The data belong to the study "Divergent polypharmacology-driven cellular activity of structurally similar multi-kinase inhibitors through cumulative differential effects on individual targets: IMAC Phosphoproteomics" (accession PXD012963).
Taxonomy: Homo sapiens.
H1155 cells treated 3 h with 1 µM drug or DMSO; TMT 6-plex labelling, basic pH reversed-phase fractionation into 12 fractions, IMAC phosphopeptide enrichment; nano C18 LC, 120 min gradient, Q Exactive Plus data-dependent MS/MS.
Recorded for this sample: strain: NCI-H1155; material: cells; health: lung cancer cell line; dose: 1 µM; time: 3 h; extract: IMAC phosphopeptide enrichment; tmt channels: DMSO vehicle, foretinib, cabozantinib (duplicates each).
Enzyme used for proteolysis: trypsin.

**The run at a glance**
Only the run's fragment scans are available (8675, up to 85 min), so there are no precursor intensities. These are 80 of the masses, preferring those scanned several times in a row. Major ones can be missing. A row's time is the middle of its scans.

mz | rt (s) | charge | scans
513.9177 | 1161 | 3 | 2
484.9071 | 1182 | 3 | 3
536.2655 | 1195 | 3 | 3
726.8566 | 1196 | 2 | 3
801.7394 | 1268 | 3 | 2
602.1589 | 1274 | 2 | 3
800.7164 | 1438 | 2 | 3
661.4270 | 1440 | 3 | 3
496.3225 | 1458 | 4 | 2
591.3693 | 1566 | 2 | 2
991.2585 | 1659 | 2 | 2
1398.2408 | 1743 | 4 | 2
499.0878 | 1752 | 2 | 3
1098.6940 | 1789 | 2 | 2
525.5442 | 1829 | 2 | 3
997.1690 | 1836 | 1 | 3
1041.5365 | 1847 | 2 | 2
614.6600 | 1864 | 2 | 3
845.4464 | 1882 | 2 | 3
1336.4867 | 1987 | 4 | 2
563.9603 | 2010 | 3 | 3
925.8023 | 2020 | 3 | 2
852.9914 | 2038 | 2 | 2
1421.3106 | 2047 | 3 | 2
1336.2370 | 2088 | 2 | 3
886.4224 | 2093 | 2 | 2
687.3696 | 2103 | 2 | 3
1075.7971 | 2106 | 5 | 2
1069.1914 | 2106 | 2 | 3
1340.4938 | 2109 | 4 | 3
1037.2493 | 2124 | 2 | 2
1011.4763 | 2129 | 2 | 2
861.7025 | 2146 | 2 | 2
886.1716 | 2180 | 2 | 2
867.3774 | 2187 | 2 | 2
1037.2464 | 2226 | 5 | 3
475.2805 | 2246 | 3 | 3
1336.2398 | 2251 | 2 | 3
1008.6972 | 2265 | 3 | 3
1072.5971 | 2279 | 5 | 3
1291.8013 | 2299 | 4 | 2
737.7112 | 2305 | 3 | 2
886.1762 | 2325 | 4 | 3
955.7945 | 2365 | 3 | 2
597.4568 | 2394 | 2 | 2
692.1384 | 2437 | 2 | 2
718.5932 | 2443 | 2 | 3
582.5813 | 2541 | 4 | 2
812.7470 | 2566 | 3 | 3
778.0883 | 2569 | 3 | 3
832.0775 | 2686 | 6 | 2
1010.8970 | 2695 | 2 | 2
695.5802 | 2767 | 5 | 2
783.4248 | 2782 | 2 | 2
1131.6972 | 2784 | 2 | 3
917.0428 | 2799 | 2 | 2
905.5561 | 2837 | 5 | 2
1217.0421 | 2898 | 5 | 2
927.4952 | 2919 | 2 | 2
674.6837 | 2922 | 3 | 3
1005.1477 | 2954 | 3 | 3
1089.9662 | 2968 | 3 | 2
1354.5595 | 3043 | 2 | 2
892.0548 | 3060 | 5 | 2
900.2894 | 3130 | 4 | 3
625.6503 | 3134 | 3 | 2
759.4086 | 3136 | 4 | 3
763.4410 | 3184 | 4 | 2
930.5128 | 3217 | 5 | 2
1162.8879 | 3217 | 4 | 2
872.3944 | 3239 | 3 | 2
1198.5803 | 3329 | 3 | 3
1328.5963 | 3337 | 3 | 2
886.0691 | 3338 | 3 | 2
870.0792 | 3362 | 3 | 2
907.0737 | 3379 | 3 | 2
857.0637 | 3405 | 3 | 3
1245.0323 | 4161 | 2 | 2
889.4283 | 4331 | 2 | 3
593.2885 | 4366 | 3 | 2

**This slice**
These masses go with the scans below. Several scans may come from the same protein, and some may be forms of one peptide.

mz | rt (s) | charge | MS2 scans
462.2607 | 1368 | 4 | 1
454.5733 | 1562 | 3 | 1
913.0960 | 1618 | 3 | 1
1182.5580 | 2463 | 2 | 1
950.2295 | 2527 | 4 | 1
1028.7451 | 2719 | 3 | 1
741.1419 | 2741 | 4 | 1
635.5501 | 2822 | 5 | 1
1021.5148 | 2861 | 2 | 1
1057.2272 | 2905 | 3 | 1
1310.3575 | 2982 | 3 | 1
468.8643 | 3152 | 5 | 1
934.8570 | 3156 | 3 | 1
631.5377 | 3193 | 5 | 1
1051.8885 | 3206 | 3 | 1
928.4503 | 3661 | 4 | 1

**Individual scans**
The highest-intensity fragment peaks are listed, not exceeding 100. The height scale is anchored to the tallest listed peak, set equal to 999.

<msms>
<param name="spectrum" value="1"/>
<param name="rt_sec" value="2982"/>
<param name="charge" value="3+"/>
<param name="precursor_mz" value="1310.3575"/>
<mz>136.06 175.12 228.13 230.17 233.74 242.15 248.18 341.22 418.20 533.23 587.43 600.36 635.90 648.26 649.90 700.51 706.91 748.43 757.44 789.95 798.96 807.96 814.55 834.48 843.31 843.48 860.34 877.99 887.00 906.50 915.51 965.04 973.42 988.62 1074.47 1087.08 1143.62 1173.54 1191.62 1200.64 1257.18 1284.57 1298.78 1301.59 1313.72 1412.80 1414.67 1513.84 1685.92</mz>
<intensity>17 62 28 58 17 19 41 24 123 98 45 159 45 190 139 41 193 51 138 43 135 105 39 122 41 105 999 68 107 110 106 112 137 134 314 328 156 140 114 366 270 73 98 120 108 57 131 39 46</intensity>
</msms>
Interpreted peaks:
175.12 y1 +R
418.20 y3 +NE
533.23 y4 +D
648.26 y5 +D
860.34 y7 +PD
973.42 y8 +I
1074.47 y9 +T
1173.54 y10 +V
1301.59 y11 +Q
1414.67 y12 +I
587.43 b1 +(+229.16)-K(+229.16)
700.51 b2 +I
814.55 b3 +N
988.62 b5 +SS
600.36 b7^2 +PN
1298.78 b8 +V
649.90 b8^2
706.91 b9^2 +N
757.44 b10^2 +T
807.96 b11^2 +T
843.48 b12^2 +A
887.00 b13^2 +S
915.51 b14^2 +G
965.04 b15^2 +V
1087.08 b17^2 +ED
1143.62 b18^2 +L
1200.64 b19^2 +N
1257.18 b20^2 +I
1313.72 b21^2 +I
843.31 y7-NH3
1284.57 y11-NH3
748.43 b10-H2O^2
798.96 b11-H2O^2
834.48 b12-H2O^2
877.99 b13-H2O^2
906.50 b14-H2O^2
228.13 IN internal
242.15 IQ internal
341.22 LNI internal
230.17 whole tag
Interpretation: (+229.16)-K(+229.16)INSSPNVNTTASGVEDLNIIQVTIPDDDNER via the M+2 peak
Certainty: 99%
From: General transcription factor II-I (GTF2I, P78347)

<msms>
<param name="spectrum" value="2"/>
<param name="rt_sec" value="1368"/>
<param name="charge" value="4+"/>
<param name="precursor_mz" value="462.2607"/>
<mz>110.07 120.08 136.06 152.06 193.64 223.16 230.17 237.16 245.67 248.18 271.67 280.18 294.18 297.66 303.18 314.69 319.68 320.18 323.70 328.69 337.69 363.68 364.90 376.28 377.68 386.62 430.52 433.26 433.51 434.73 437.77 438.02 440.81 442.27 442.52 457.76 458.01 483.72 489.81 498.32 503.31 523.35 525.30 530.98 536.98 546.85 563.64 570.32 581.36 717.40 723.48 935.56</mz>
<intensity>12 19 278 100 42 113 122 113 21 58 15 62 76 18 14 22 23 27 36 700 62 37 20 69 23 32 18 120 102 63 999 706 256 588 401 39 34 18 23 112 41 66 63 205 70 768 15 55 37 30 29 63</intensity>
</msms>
Interpreted peaks:
376.28 y1 +K(+229.16)
523.35 y2 +F
440.81 y3^2 +K(+229.16)
498.32 y4^2 +D
546.85 y5^2 +P
364.90 y5^3
193.64 b1^2 +(+229.16)-R
237.16 b2^2 +S
294.18 b3^2 +N
377.68 b4^2 +S(+79.97)
483.72 b6^2 +PD
489.81 y4-NH3^2
581.36 y6-H3PO4^2
570.32 b3-NH3
328.69 b4-H3PO4^2
434.73 b6-H3PO4^2
437.77 precursor-H3PO4^4
457.76 precursor-H2O^4
458.01 precursor-NH3^4
120.08 imm(F)
230.17 whole tag
438.02 precursor-H3PO4^4 isotope
Interpretation: (+229.16)-RSNS(+79.97)PDK(+229.16)FK(+229.16)
Certainty: 99%
From: Coiled-coil domain-containing protein 6 (CCDC6, Q16204)

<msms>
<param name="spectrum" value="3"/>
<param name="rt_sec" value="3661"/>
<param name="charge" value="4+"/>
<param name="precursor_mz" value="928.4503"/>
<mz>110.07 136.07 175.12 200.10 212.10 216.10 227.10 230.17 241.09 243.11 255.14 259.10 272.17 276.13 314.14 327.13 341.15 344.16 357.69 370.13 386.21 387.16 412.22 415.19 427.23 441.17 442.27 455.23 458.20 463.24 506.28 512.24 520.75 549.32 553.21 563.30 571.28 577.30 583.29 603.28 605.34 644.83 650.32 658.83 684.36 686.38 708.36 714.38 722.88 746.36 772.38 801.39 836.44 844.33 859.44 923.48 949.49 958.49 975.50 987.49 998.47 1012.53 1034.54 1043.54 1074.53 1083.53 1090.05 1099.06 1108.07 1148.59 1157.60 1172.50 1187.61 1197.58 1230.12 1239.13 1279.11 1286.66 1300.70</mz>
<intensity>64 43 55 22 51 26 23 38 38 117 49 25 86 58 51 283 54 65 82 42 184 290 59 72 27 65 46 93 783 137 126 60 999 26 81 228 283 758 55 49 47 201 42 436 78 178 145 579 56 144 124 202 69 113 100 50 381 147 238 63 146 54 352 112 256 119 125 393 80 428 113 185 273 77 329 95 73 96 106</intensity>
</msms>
Interpreted peaks:
175.12 y1 +R
272.17 y2 +P
442.27 y4 +GI
605.34 y5 +Y
975.50 y8 +PSW
998.47 y16^2
1083.53 y18^2 +GL
1197.58 y20^2 +VE
1279.11 y21^2 +Y
506.28 b2 +(+229.16)-FE
714.38 b4 +AH
357.69 b4^2
463.24 b6^2 +PN
520.75 b7^2 +D
577.30 b8^2 +L
658.83 b9^2 +Y
708.36 b10^2 +V
801.39 b12^2 +EG
255.14 y2-NH3
722.88 y12-H3PO4^2
836.44 y14-H3PO4^2
949.49 y16-H3PO4^2
1034.54 y18-H3PO4^2
1074.53 y18-H2O^2
1099.06 y19-H3PO4^2
1148.59 y20-H3PO4^2
1230.12 y21-H3PO4^2
1286.66 y22-H3PO4^2
512.24 b7-NH3^2
650.32 b9-NH3^2
549.32 a3
686.38 a4
212.10 PN internal
227.10 PE internal
327.13 PND internal
341.15 PEN internal
603.28 PNDLY internal
110.07 imm(H)
230.17 whole tag
Interpretation: (+229.16)-FEAHPNDLYVEGLPENIPFRS(+79.97)PSWYGIPR via the M+1 peak
Certainty: 98%
From: General transcription factor II-I (GTF2I, P78347)

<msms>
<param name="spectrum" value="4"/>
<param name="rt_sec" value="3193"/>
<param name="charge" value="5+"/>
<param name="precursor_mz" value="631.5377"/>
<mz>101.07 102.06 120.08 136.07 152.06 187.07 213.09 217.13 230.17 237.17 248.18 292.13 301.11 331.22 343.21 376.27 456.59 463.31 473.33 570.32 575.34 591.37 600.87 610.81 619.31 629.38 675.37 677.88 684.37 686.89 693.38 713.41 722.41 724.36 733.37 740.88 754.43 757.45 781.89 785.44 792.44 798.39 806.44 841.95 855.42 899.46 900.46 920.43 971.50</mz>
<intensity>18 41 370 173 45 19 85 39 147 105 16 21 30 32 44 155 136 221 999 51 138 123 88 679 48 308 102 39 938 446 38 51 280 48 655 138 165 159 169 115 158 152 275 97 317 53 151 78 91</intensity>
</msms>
Interpreted peaks:
376.27 y1 +K(+229.16)
473.33 y2 +P
237.17 y2^2
343.21 y4^2 +PD
600.87 y7^2 +GK(+229.16)T
629.38 y8^2 +G
686.89 y9^2 +D
722.41 y10^2 +A
331.22 b1 +(+229.16)-T
575.34 b3 +MI
855.42 b5 +IS(+79.97)
619.31 b8^2 +PER
733.37 b10^2 +LD
781.89 b11^2 +P
677.88 y9-H2O^2
713.41 y10-H2O^2
757.45 b5-H3PO4
570.32 b8-H3PO4^2
684.37 b10-H3PO4^2
724.36 b10-H2O^2
806.44 b12-H3PO4^2
841.95 b13-H3PO4^2
899.46 b14-H3PO4^2
187.07 AD internal
213.09 DP internal
301.11 ADGG internal
102.06 imm(E)
120.08 imm(F)
230.17 whole tag
Interpretation: (+229.16)-TMIIS(+79.97)PERLDPFADGGK(+229.16)TPDPK(+229.16) via the M+1 peak
Certainty: 99%
From: Splicing factor 3B subunit 1 (SF3B1, O75533)

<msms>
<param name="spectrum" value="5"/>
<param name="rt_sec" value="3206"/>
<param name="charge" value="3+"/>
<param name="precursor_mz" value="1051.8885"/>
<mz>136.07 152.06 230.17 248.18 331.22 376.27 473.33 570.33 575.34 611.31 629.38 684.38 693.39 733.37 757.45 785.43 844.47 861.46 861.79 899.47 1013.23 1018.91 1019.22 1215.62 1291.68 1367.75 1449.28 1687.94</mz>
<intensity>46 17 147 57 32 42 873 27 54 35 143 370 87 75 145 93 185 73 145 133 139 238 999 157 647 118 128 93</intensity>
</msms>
Interpreted peaks:
376.27 y1 +K(+229.16)
473.33 y2 +P
629.38 y8^2
1687.94 y12
844.47 y12^2
331.22 b1 +(+229.16)-T
575.34 b3 +MI
733.37 b10^2
757.45 b5-H3PO4
570.33 b8-H3PO4^2
1367.75 b10-H3PO4
684.38 b10-H3PO4^2
899.47 b14-H3PO4^2
1291.68 b20-H3PO4^2
611.31 PERLD internal
230.17 whole tag
Interpretation: (+229.16)-TMIIS(+79.97)PERLDPFADGGK(+229.16)TPDPK(+229.16) via the M+1 peak
Certainty: 90%
From: Splicing factor 3B subunit 1 (SF3B1, O75533)

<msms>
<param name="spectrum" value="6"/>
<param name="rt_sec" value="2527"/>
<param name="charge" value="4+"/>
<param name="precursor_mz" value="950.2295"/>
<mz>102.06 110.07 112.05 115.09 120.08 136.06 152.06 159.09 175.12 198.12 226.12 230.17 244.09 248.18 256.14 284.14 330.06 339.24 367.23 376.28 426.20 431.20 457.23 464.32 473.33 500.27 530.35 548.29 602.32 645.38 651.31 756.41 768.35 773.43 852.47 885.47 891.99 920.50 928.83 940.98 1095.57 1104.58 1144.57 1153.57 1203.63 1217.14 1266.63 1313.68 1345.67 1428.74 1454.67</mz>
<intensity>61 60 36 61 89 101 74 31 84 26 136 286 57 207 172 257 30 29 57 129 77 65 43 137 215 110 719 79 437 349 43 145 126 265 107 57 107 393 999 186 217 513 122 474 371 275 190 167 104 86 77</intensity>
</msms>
Interpreted peaks:
376.28 y1 +K(+229.16)
473.33 y2 +P
530.35 y3 +G
645.38 y4 +D
773.43 y5 +Q
920.50 y6 +F
1203.63 y8 +PW
602.32 y8^2
1428.74 y10 +PQ
768.35 b5
756.41 y5-NH3
1313.68 y9-H2O
500.27 b3-H3PO4
1266.63 precursor^3
244.09 GGE internal
426.20 PNVD internal
102.06 imm(E)
120.08 imm(F)
159.09 imm(W)
230.17 whole tag
Interpretation: (+229.16)-SNS(+79.97)GLGGEVSGVM(+15.99)SK(+229.16)PNVDPQPWFQDGPK(+229.16)
Certainty: 60%
Not ruled out: (+229.16)-S(+79.97)NSGLGGEVSGVM(+15.99)SK(+229.16)PNVDPQPWFQDGPK(+229.16) - 30%
The site of the modification is ambiguous.
From: LIM domain-containing protein 1 (LIMD1, Q9UGP4)

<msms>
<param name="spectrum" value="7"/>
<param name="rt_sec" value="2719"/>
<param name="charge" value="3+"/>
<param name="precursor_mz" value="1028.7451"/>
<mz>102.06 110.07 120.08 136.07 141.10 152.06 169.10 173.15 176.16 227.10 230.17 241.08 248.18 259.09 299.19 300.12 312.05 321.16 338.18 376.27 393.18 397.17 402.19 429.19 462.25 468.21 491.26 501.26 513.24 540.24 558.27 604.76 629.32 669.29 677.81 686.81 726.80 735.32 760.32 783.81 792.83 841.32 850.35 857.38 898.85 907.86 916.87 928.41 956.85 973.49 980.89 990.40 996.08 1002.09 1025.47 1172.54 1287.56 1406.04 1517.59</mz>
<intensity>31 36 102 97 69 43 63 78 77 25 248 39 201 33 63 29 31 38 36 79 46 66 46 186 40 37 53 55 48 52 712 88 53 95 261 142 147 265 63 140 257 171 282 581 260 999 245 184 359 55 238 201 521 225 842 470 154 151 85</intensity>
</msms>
Interpreted peaks:
338.18 y2 +YR
558.27 y4 +GY
760.32 y6 +SD
857.38 y7 +P
429.19 y7^2
928.41 y8 +A
1025.47 y9 +P
513.24 y9^2
1172.54 y10 +F
1287.56 y11 +D
397.17 b1 +(+229.16)-S(+79.97)
402.19 b4^2 +YSR
540.24 b6^2 +FE
604.76 b7^2 +E
669.29 b8^2 +E
726.80 b9^2 +D
956.85 b13^2
321.16 y2-NH3
462.25 b2-H3PO4
393.18 b4-H2O^2
491.26 b6-H3PO4^2
677.81 b9-H3PO4^2
735.32 b10-H3PO4^2
792.83 b11-H3PO4^2
850.35 b12-H3PO4^2
907.86 b13-H3PO4^2
996.08 precursor-H3PO4^3
141.10 PA-CO internal
169.10 PA internal
241.08 EE-H2O internal
259.09 EE internal
300.12 PSD internal
468.21 PAPSD internal
102.06 imm(E)
120.08 imm(F)
230.17 whole tag
Interpretation: (+229.16)-S(+79.97)YSRFEEEDDDDDFPAPSDGYYR
Certainty: 98%
From: Synaptic vesicle glycoprotein 2A (SV2A, Q7L0J3)

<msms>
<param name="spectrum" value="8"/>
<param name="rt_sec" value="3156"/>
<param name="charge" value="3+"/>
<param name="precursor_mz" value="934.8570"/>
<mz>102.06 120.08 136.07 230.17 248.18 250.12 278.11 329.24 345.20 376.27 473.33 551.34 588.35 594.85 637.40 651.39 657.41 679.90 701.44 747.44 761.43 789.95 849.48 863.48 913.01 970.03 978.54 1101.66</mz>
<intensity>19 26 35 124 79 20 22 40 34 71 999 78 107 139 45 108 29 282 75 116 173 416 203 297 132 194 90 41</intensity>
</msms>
Interpreted peaks:
376.27 y1 +K(+229.16)
473.33 y2 +P
588.35 y3 +D
701.44 y4 +I
978.54 y6 +NY
345.20 b1 +(+229.16)-D
1101.66 b6
551.34 b6^2
594.85 b7^2 +S
651.39 b8^2 +L
679.90 b9^2 +G
761.43 b10^2 +Y
789.95 b11^2 +G
863.48 b12^2 +F
913.01 b13^2 +V
970.03 b14^2 +N
250.12 NY-CO internal
278.11 NY internal
120.08 imm(F)
230.17 whole tag
Interpretation: (+229.16)-DK(+229.16)ITGQSLGYGFVNYIDPK(+229.16)
Certainty: 99%
From: ELAV-like protein 2 (ELAVL2, Q12926) (or a close relative)

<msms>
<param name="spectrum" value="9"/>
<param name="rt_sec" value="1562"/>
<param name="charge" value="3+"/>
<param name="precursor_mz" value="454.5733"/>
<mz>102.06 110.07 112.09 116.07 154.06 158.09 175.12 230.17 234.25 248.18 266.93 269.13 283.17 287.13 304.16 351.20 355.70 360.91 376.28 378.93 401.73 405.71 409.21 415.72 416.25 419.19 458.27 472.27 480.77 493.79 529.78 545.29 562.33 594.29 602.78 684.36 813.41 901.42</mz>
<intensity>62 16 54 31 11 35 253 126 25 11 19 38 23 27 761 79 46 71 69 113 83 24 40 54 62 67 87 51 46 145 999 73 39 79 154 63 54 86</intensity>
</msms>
Interpreted peaks:
175.12 y1 +R
304.16 y2 +E
419.19 y3 +D
409.21 y6^2 +REI
416.25 b1 +(+229.16)-W
545.29 b2 +E
351.20 b3^2 +R
415.72 b4^2 +E
472.27 b5^2 +I
529.78 b6^2 +D
158.09 y1-NH3
287.13 y2-NH3
684.36 b3-NH3
813.41 b4-NH3
102.06 imm(E)
112.09 imm(R-NH3)
230.17 whole tag
Interpretation: (+229.16)-WEREIDER
Certainty: 99%
From: Splicing factor 3B subunit 1 (SF3B1, O75533)

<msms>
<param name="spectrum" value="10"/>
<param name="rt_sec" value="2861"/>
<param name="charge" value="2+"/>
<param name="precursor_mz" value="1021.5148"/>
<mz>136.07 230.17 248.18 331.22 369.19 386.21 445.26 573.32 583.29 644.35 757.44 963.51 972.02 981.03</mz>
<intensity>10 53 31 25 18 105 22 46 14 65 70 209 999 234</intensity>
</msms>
Interpreted peaks:
386.21 y3 +PNR
331.22 b1 +(+229.16)-T
445.26 b2 +N
573.32 b3 +Q
644.35 b4 +A
757.44 b5 +I
369.19 y3-NH3
583.29 y5-H3PO4
230.17 whole tag
Interpretation: (+229.16)-TNQAILSQLYQS(+79.97)PNR
Certainty: 95%
From: ELAV-like protein 2 (ELAVL2, Q12926)

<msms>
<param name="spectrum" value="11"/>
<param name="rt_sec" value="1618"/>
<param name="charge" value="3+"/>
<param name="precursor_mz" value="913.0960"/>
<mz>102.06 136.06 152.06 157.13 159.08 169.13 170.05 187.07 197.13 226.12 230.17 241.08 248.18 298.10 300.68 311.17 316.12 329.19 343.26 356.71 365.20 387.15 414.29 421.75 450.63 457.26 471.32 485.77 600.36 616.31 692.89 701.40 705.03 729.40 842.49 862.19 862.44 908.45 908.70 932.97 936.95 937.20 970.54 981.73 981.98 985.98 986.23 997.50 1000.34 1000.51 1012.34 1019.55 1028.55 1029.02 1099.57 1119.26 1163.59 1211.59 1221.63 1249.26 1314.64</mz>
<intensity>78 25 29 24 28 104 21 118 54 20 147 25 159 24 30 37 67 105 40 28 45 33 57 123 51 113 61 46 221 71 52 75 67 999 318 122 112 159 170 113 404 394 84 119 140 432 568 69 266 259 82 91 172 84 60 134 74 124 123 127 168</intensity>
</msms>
Interpreted peaks:
600.36 b3 +(+229.16)-EIQ
729.40 b4 +E
842.49 b5 +L
970.54 b6 +Q
701.40 a4
102.06 imm(E)
230.17 whole tag
Interpretation: (+229.16)-EIQELQSK(+229.16)PDRS(+79.97)AEES(+79.97)DR via the M+2 peak
Certainty: 20%
Not ruled out: (+229.16)-EIQELQS(+79.97)K(+229.16)PDRSAEES(+79.97)DR via the M+2 peak - 15%; (+229.16)-EIQELQS(+79.97)K(+229.16)PDRS(+79.97)AEESDR via the M+2 peak - 10%; anything else - 55%
The site of the modification is ambiguous.
From: Afadin (AFDN, P55196), if the peptide is right

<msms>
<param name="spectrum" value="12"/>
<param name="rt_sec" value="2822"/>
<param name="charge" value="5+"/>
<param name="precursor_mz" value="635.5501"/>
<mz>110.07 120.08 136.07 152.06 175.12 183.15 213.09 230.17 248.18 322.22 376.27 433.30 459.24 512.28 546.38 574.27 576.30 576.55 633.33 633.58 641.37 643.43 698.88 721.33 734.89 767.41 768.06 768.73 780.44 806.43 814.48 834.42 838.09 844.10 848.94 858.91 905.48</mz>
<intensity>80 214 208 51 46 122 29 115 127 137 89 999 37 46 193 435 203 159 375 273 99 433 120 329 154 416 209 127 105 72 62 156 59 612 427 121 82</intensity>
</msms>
Interpreted peaks:
376.27 y1 +K(+229.16)
433.30 y2 +G
546.38 y3 +I
643.43 y4 +P
322.22 y4^2
780.44 y16^3
459.24 b2 +(+229.16)-DN
574.27 b3 +D
721.33 b4 +F
834.42 b5 +I
858.91 b12^2
768.06 b15^3 +LK(+229.16)D
844.10 b17^3 +LD
806.43 a5
213.09 PD internal
110.07 imm(H)
120.08 imm(F)
230.17 whole tag
Interpretation: (+229.16)-DNDFIYHDRVPDLK(+229.16)DLDPIGK(+229.16) via the M+1 peak
Certainty: 99%
From: Programmed cell death 6-interacting protein (PDCD6IP, Q8WUM4)

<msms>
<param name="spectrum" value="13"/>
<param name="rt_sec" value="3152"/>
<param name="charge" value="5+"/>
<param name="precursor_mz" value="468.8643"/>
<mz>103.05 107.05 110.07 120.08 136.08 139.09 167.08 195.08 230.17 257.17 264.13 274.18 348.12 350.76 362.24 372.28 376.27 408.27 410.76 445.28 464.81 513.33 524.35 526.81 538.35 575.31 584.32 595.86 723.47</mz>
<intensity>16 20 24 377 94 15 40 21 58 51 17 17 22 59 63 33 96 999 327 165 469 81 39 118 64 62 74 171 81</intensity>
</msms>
Interpreted peaks:
376.27 y1 +K(+229.16)
513.33 y2 +H
257.17 y2^2
723.47 y4 +PL
362.24 y4^2
410.76 y5^2 +P
274.18 y5^3
350.76 b2^2 +(+229.16)-LK(+229.16)
408.27 b3^2 +D
464.81 b4^2 +L
538.35 b5^2 +F
595.86 b6^2 +D
445.28 y6-H3PO4^2
526.81 y7-H3PO4^2
584.32 y8-H3PO4^2
110.07 imm(H)
120.08 imm(F)
136.08 imm(Y)
230.17 whole tag
Interpretation: (+229.16)-LK(+229.16)DLFDYS(+79.97)PPLHK(+229.16)
Certainty: 99%
From: Bcl-2-associated transcription factor 1 (BCLAF1, Q9NYF8)

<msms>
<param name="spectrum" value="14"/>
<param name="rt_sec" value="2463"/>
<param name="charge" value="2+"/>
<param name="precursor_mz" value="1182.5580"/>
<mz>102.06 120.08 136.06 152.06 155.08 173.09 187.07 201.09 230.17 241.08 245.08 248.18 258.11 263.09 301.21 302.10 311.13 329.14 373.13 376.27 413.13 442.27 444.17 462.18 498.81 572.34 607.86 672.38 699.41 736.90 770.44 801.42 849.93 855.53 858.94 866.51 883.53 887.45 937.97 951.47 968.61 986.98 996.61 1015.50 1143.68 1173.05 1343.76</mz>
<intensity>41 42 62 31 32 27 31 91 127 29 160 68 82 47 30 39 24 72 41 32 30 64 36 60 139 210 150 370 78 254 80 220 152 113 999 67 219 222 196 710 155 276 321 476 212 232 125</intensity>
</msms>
Interpreted peaks:
263.09 y2 +ED
462.18 y5 +AGA
301.21 b1 +(+229.16)-A
699.41 b4 +RQN
770.44 b5 +A
883.53 b6 +L
996.61 b7 +L
1143.68 b8 +F
1343.76 b10 +AE
672.38 b10^2
736.90 b11^2 +E
801.42 b12^2 +E
858.94 b13^2 +D
887.45 b14^2 +G
245.08 y2-H2O
373.13 y4-H2O
444.17 y5-H2O
866.51 b6-NH3
849.93 b13-H2O^2
855.53 a6
968.61 a7
173.09 AE-CO internal
187.07 GE internal
201.09 AE internal
258.11 GEA internal
302.10 EDG internal
329.14 EAGA internal
102.06 imm(E)
120.08 imm(F)
230.17 whole tag
Interpretation: (+229.16)-ARQNALLFAEEEDGEAGAED
Certainty: 99%
From: Neurosecretory protein VGF (VGF, O15240)

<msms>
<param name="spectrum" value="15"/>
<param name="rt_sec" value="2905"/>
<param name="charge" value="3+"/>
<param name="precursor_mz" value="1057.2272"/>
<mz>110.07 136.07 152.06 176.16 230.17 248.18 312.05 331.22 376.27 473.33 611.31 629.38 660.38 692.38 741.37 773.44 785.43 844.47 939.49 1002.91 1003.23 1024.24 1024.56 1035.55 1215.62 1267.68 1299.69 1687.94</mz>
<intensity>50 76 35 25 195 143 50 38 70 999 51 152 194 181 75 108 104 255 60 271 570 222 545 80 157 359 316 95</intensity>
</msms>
Interpreted peaks:
376.27 y1 +K(+229.16)
473.33 y2 +P
629.38 y8^2
1687.94 y12
844.47 y12^2
331.22 b1 +(+229.16)-T
741.37 b10^2
773.44 b5-H3PO4
692.38 b10-H3PO4^2
1299.69 b20-H3PO4^2
1024.24 precursor-H3PO4^3
1035.55 precursor-CH4SO^3
611.31 PERLD internal
230.17 whole tag
Interpretation: (+229.16)-TM(+15.99)IIS(+79.97)PERLDPFADGGK(+229.16)TPDPK(+229.16) via the M+1 peak
Certainty: 85%
Not ruled out: (+229.16)-T(+79.97)M(+15.99)IISPERLDPFADGGK(+229.16)TPDPK(+229.16) via the M+1 peak - 5%
The site of the modification is ambiguous.
From: Splicing factor 3B subunit 1 (SF3B1, O75533)

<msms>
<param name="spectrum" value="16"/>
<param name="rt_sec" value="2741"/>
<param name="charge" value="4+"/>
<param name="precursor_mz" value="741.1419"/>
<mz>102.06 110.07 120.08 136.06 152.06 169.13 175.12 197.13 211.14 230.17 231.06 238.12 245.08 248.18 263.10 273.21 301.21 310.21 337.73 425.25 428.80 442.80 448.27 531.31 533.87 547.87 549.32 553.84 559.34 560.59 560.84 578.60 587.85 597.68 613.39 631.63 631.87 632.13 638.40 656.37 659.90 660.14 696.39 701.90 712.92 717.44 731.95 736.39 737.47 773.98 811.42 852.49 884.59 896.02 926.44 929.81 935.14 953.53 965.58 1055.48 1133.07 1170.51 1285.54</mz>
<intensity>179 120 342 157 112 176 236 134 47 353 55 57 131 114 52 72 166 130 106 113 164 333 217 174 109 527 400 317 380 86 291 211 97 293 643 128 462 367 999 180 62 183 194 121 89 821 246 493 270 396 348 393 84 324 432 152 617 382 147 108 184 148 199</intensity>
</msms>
Interpreted peaks:
175.12 y1 +R
310.21 y3^2 +SK(+229.16)
717.44 y8^2
773.98 y9^2 +L
559.34 y10^3 +E
896.02 y11^2 +D
597.68 y11^3
953.53 y12^2 +D
1133.07 y15^2 +DDE
301.21 b1 +(+229.16)-A
448.27 b2 +F
549.32 b3 +T
696.39 b4 +F
811.42 b5 +D
926.44 b6 +D
1055.48 b7 +E
1170.51 b8 +D
1285.54 b9 +D
531.31 b3-H2O
273.21 a1
736.39 precursor-H2O^4
231.06 DD internal
245.08 DE internal
263.10 FD internal
102.06 imm(E)
120.08 imm(F)
230.17 whole tag
Interpretation: (+229.16)-AFTFDDEDDELSQLK(+229.16)ESK(+229.16)R via the M+1 peak
Certainty: 99%
From: Spermatogenesis-defective protein 39 homolog (VIPAS39, Q9H9C1)

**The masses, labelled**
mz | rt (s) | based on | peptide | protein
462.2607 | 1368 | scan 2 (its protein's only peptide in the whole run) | (+229.16)-RSNS(+79.97)PDK(+229.16)FK(+229.16) | CCDC6 (rests on one peptide)
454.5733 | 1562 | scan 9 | (+229.16)-WEREIDER | SF3B1
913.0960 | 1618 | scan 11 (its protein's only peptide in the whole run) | (+229.16)-EIQELQSK(+229.16)PDRS(+79.97)AEES(+79.97)DR via the M+2 peak (only a guess) | AFDN, if the peptide is right (rests on one peptide)
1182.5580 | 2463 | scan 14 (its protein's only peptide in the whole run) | (+229.16)-ARQNALLFAEEEDGEAGAED | VGF (rests on one peptide)
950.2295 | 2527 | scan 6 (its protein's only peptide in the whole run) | (+229.16)-SNS(+79.97)GLGGEVSGVM(+15.99)SK(+229.16)PNVDPQPWFQDGPK(+229.16) (site uncertain) | LIMD1 (rests on one peptide)
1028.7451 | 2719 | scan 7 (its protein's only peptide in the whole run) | (+229.16)-S(+79.97)YSRFEEEDDDDDFPAPSDGYYR | SV2A (rests on one peptide)
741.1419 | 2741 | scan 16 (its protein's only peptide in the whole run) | (+229.16)-AFTFDDEDDELSQLK(+229.16)ESK(+229.16)R via the M+1 peak | VIPAS39 (rests on one peptide)
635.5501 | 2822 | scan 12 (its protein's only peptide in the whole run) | (+229.16)-DNDFIYHDRVPDLK(+229.16)DLDPIGK(+229.16) via the M+1 peak | PDCD6IP (rests on one peptide)
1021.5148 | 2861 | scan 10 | (+229.16)-TNQAILSQLYQS(+79.97)PNR | ELAVL2
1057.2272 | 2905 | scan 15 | (+229.16)-TM(+15.99)IIS(+79.97)PERLDPFADGGK(+229.16)TPDPK(+229.16) via the M+1 peak (site uncertain) | SF3B1
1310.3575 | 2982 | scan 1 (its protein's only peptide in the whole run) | (+229.16)-K(+229.16)INSSPNVNTTASGVEDLNIIQVTIPDDDNER via the M+2 peak | GTF2I (rests on one peptide)
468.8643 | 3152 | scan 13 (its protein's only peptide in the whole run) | (+229.16)-LK(+229.16)DLFDYS(+79.97)PPLHK(+229.16) | BCLAF1 (rests on one peptide)
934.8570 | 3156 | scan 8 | (+229.16)-DK(+229.16)ITGQSLGYGFVNYIDPK(+229.16) | ELAVL2 (or a close relative)
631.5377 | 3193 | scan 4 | (+229.16)-TMIIS(+79.97)PERLDPFADGGK(+229.16)TPDPK(+229.16) via the M+1 peak | SF3B1
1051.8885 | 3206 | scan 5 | (+229.16)-TMIIS(+79.97)PERLDPFADGGK(+229.16)TPDPK(+229.16) via the M+1 peak | SF3B1
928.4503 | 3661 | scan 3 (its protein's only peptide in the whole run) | (+229.16)-FEAHPNDLYVEGLPENIPFRS(+79.97)PSWYGIPR via the M+1 peak | GTF2I (rests on one peptide)

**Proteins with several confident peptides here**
- Scans 1 and 3: 2 peptides of General transcription factor II-I (GTF2I, P78347). These scans cover residues 495-523 and 827-858 of its 998 residues.
- Scans 4, 5, 9 and 15: 2 peptides of Splicing factor 3B subunit 1 (SF3B1, O75533). These scans cover residues 125-146 and 388-395 of its 1304 residues.
- Scans 8 and 10: 2 peptides of ELAV-like protein 2 (ELAVL2, Q12926). These scans cover residues 73-91 and 210-224 of its 359 residues. 1 of the peptides could also come from a close relative.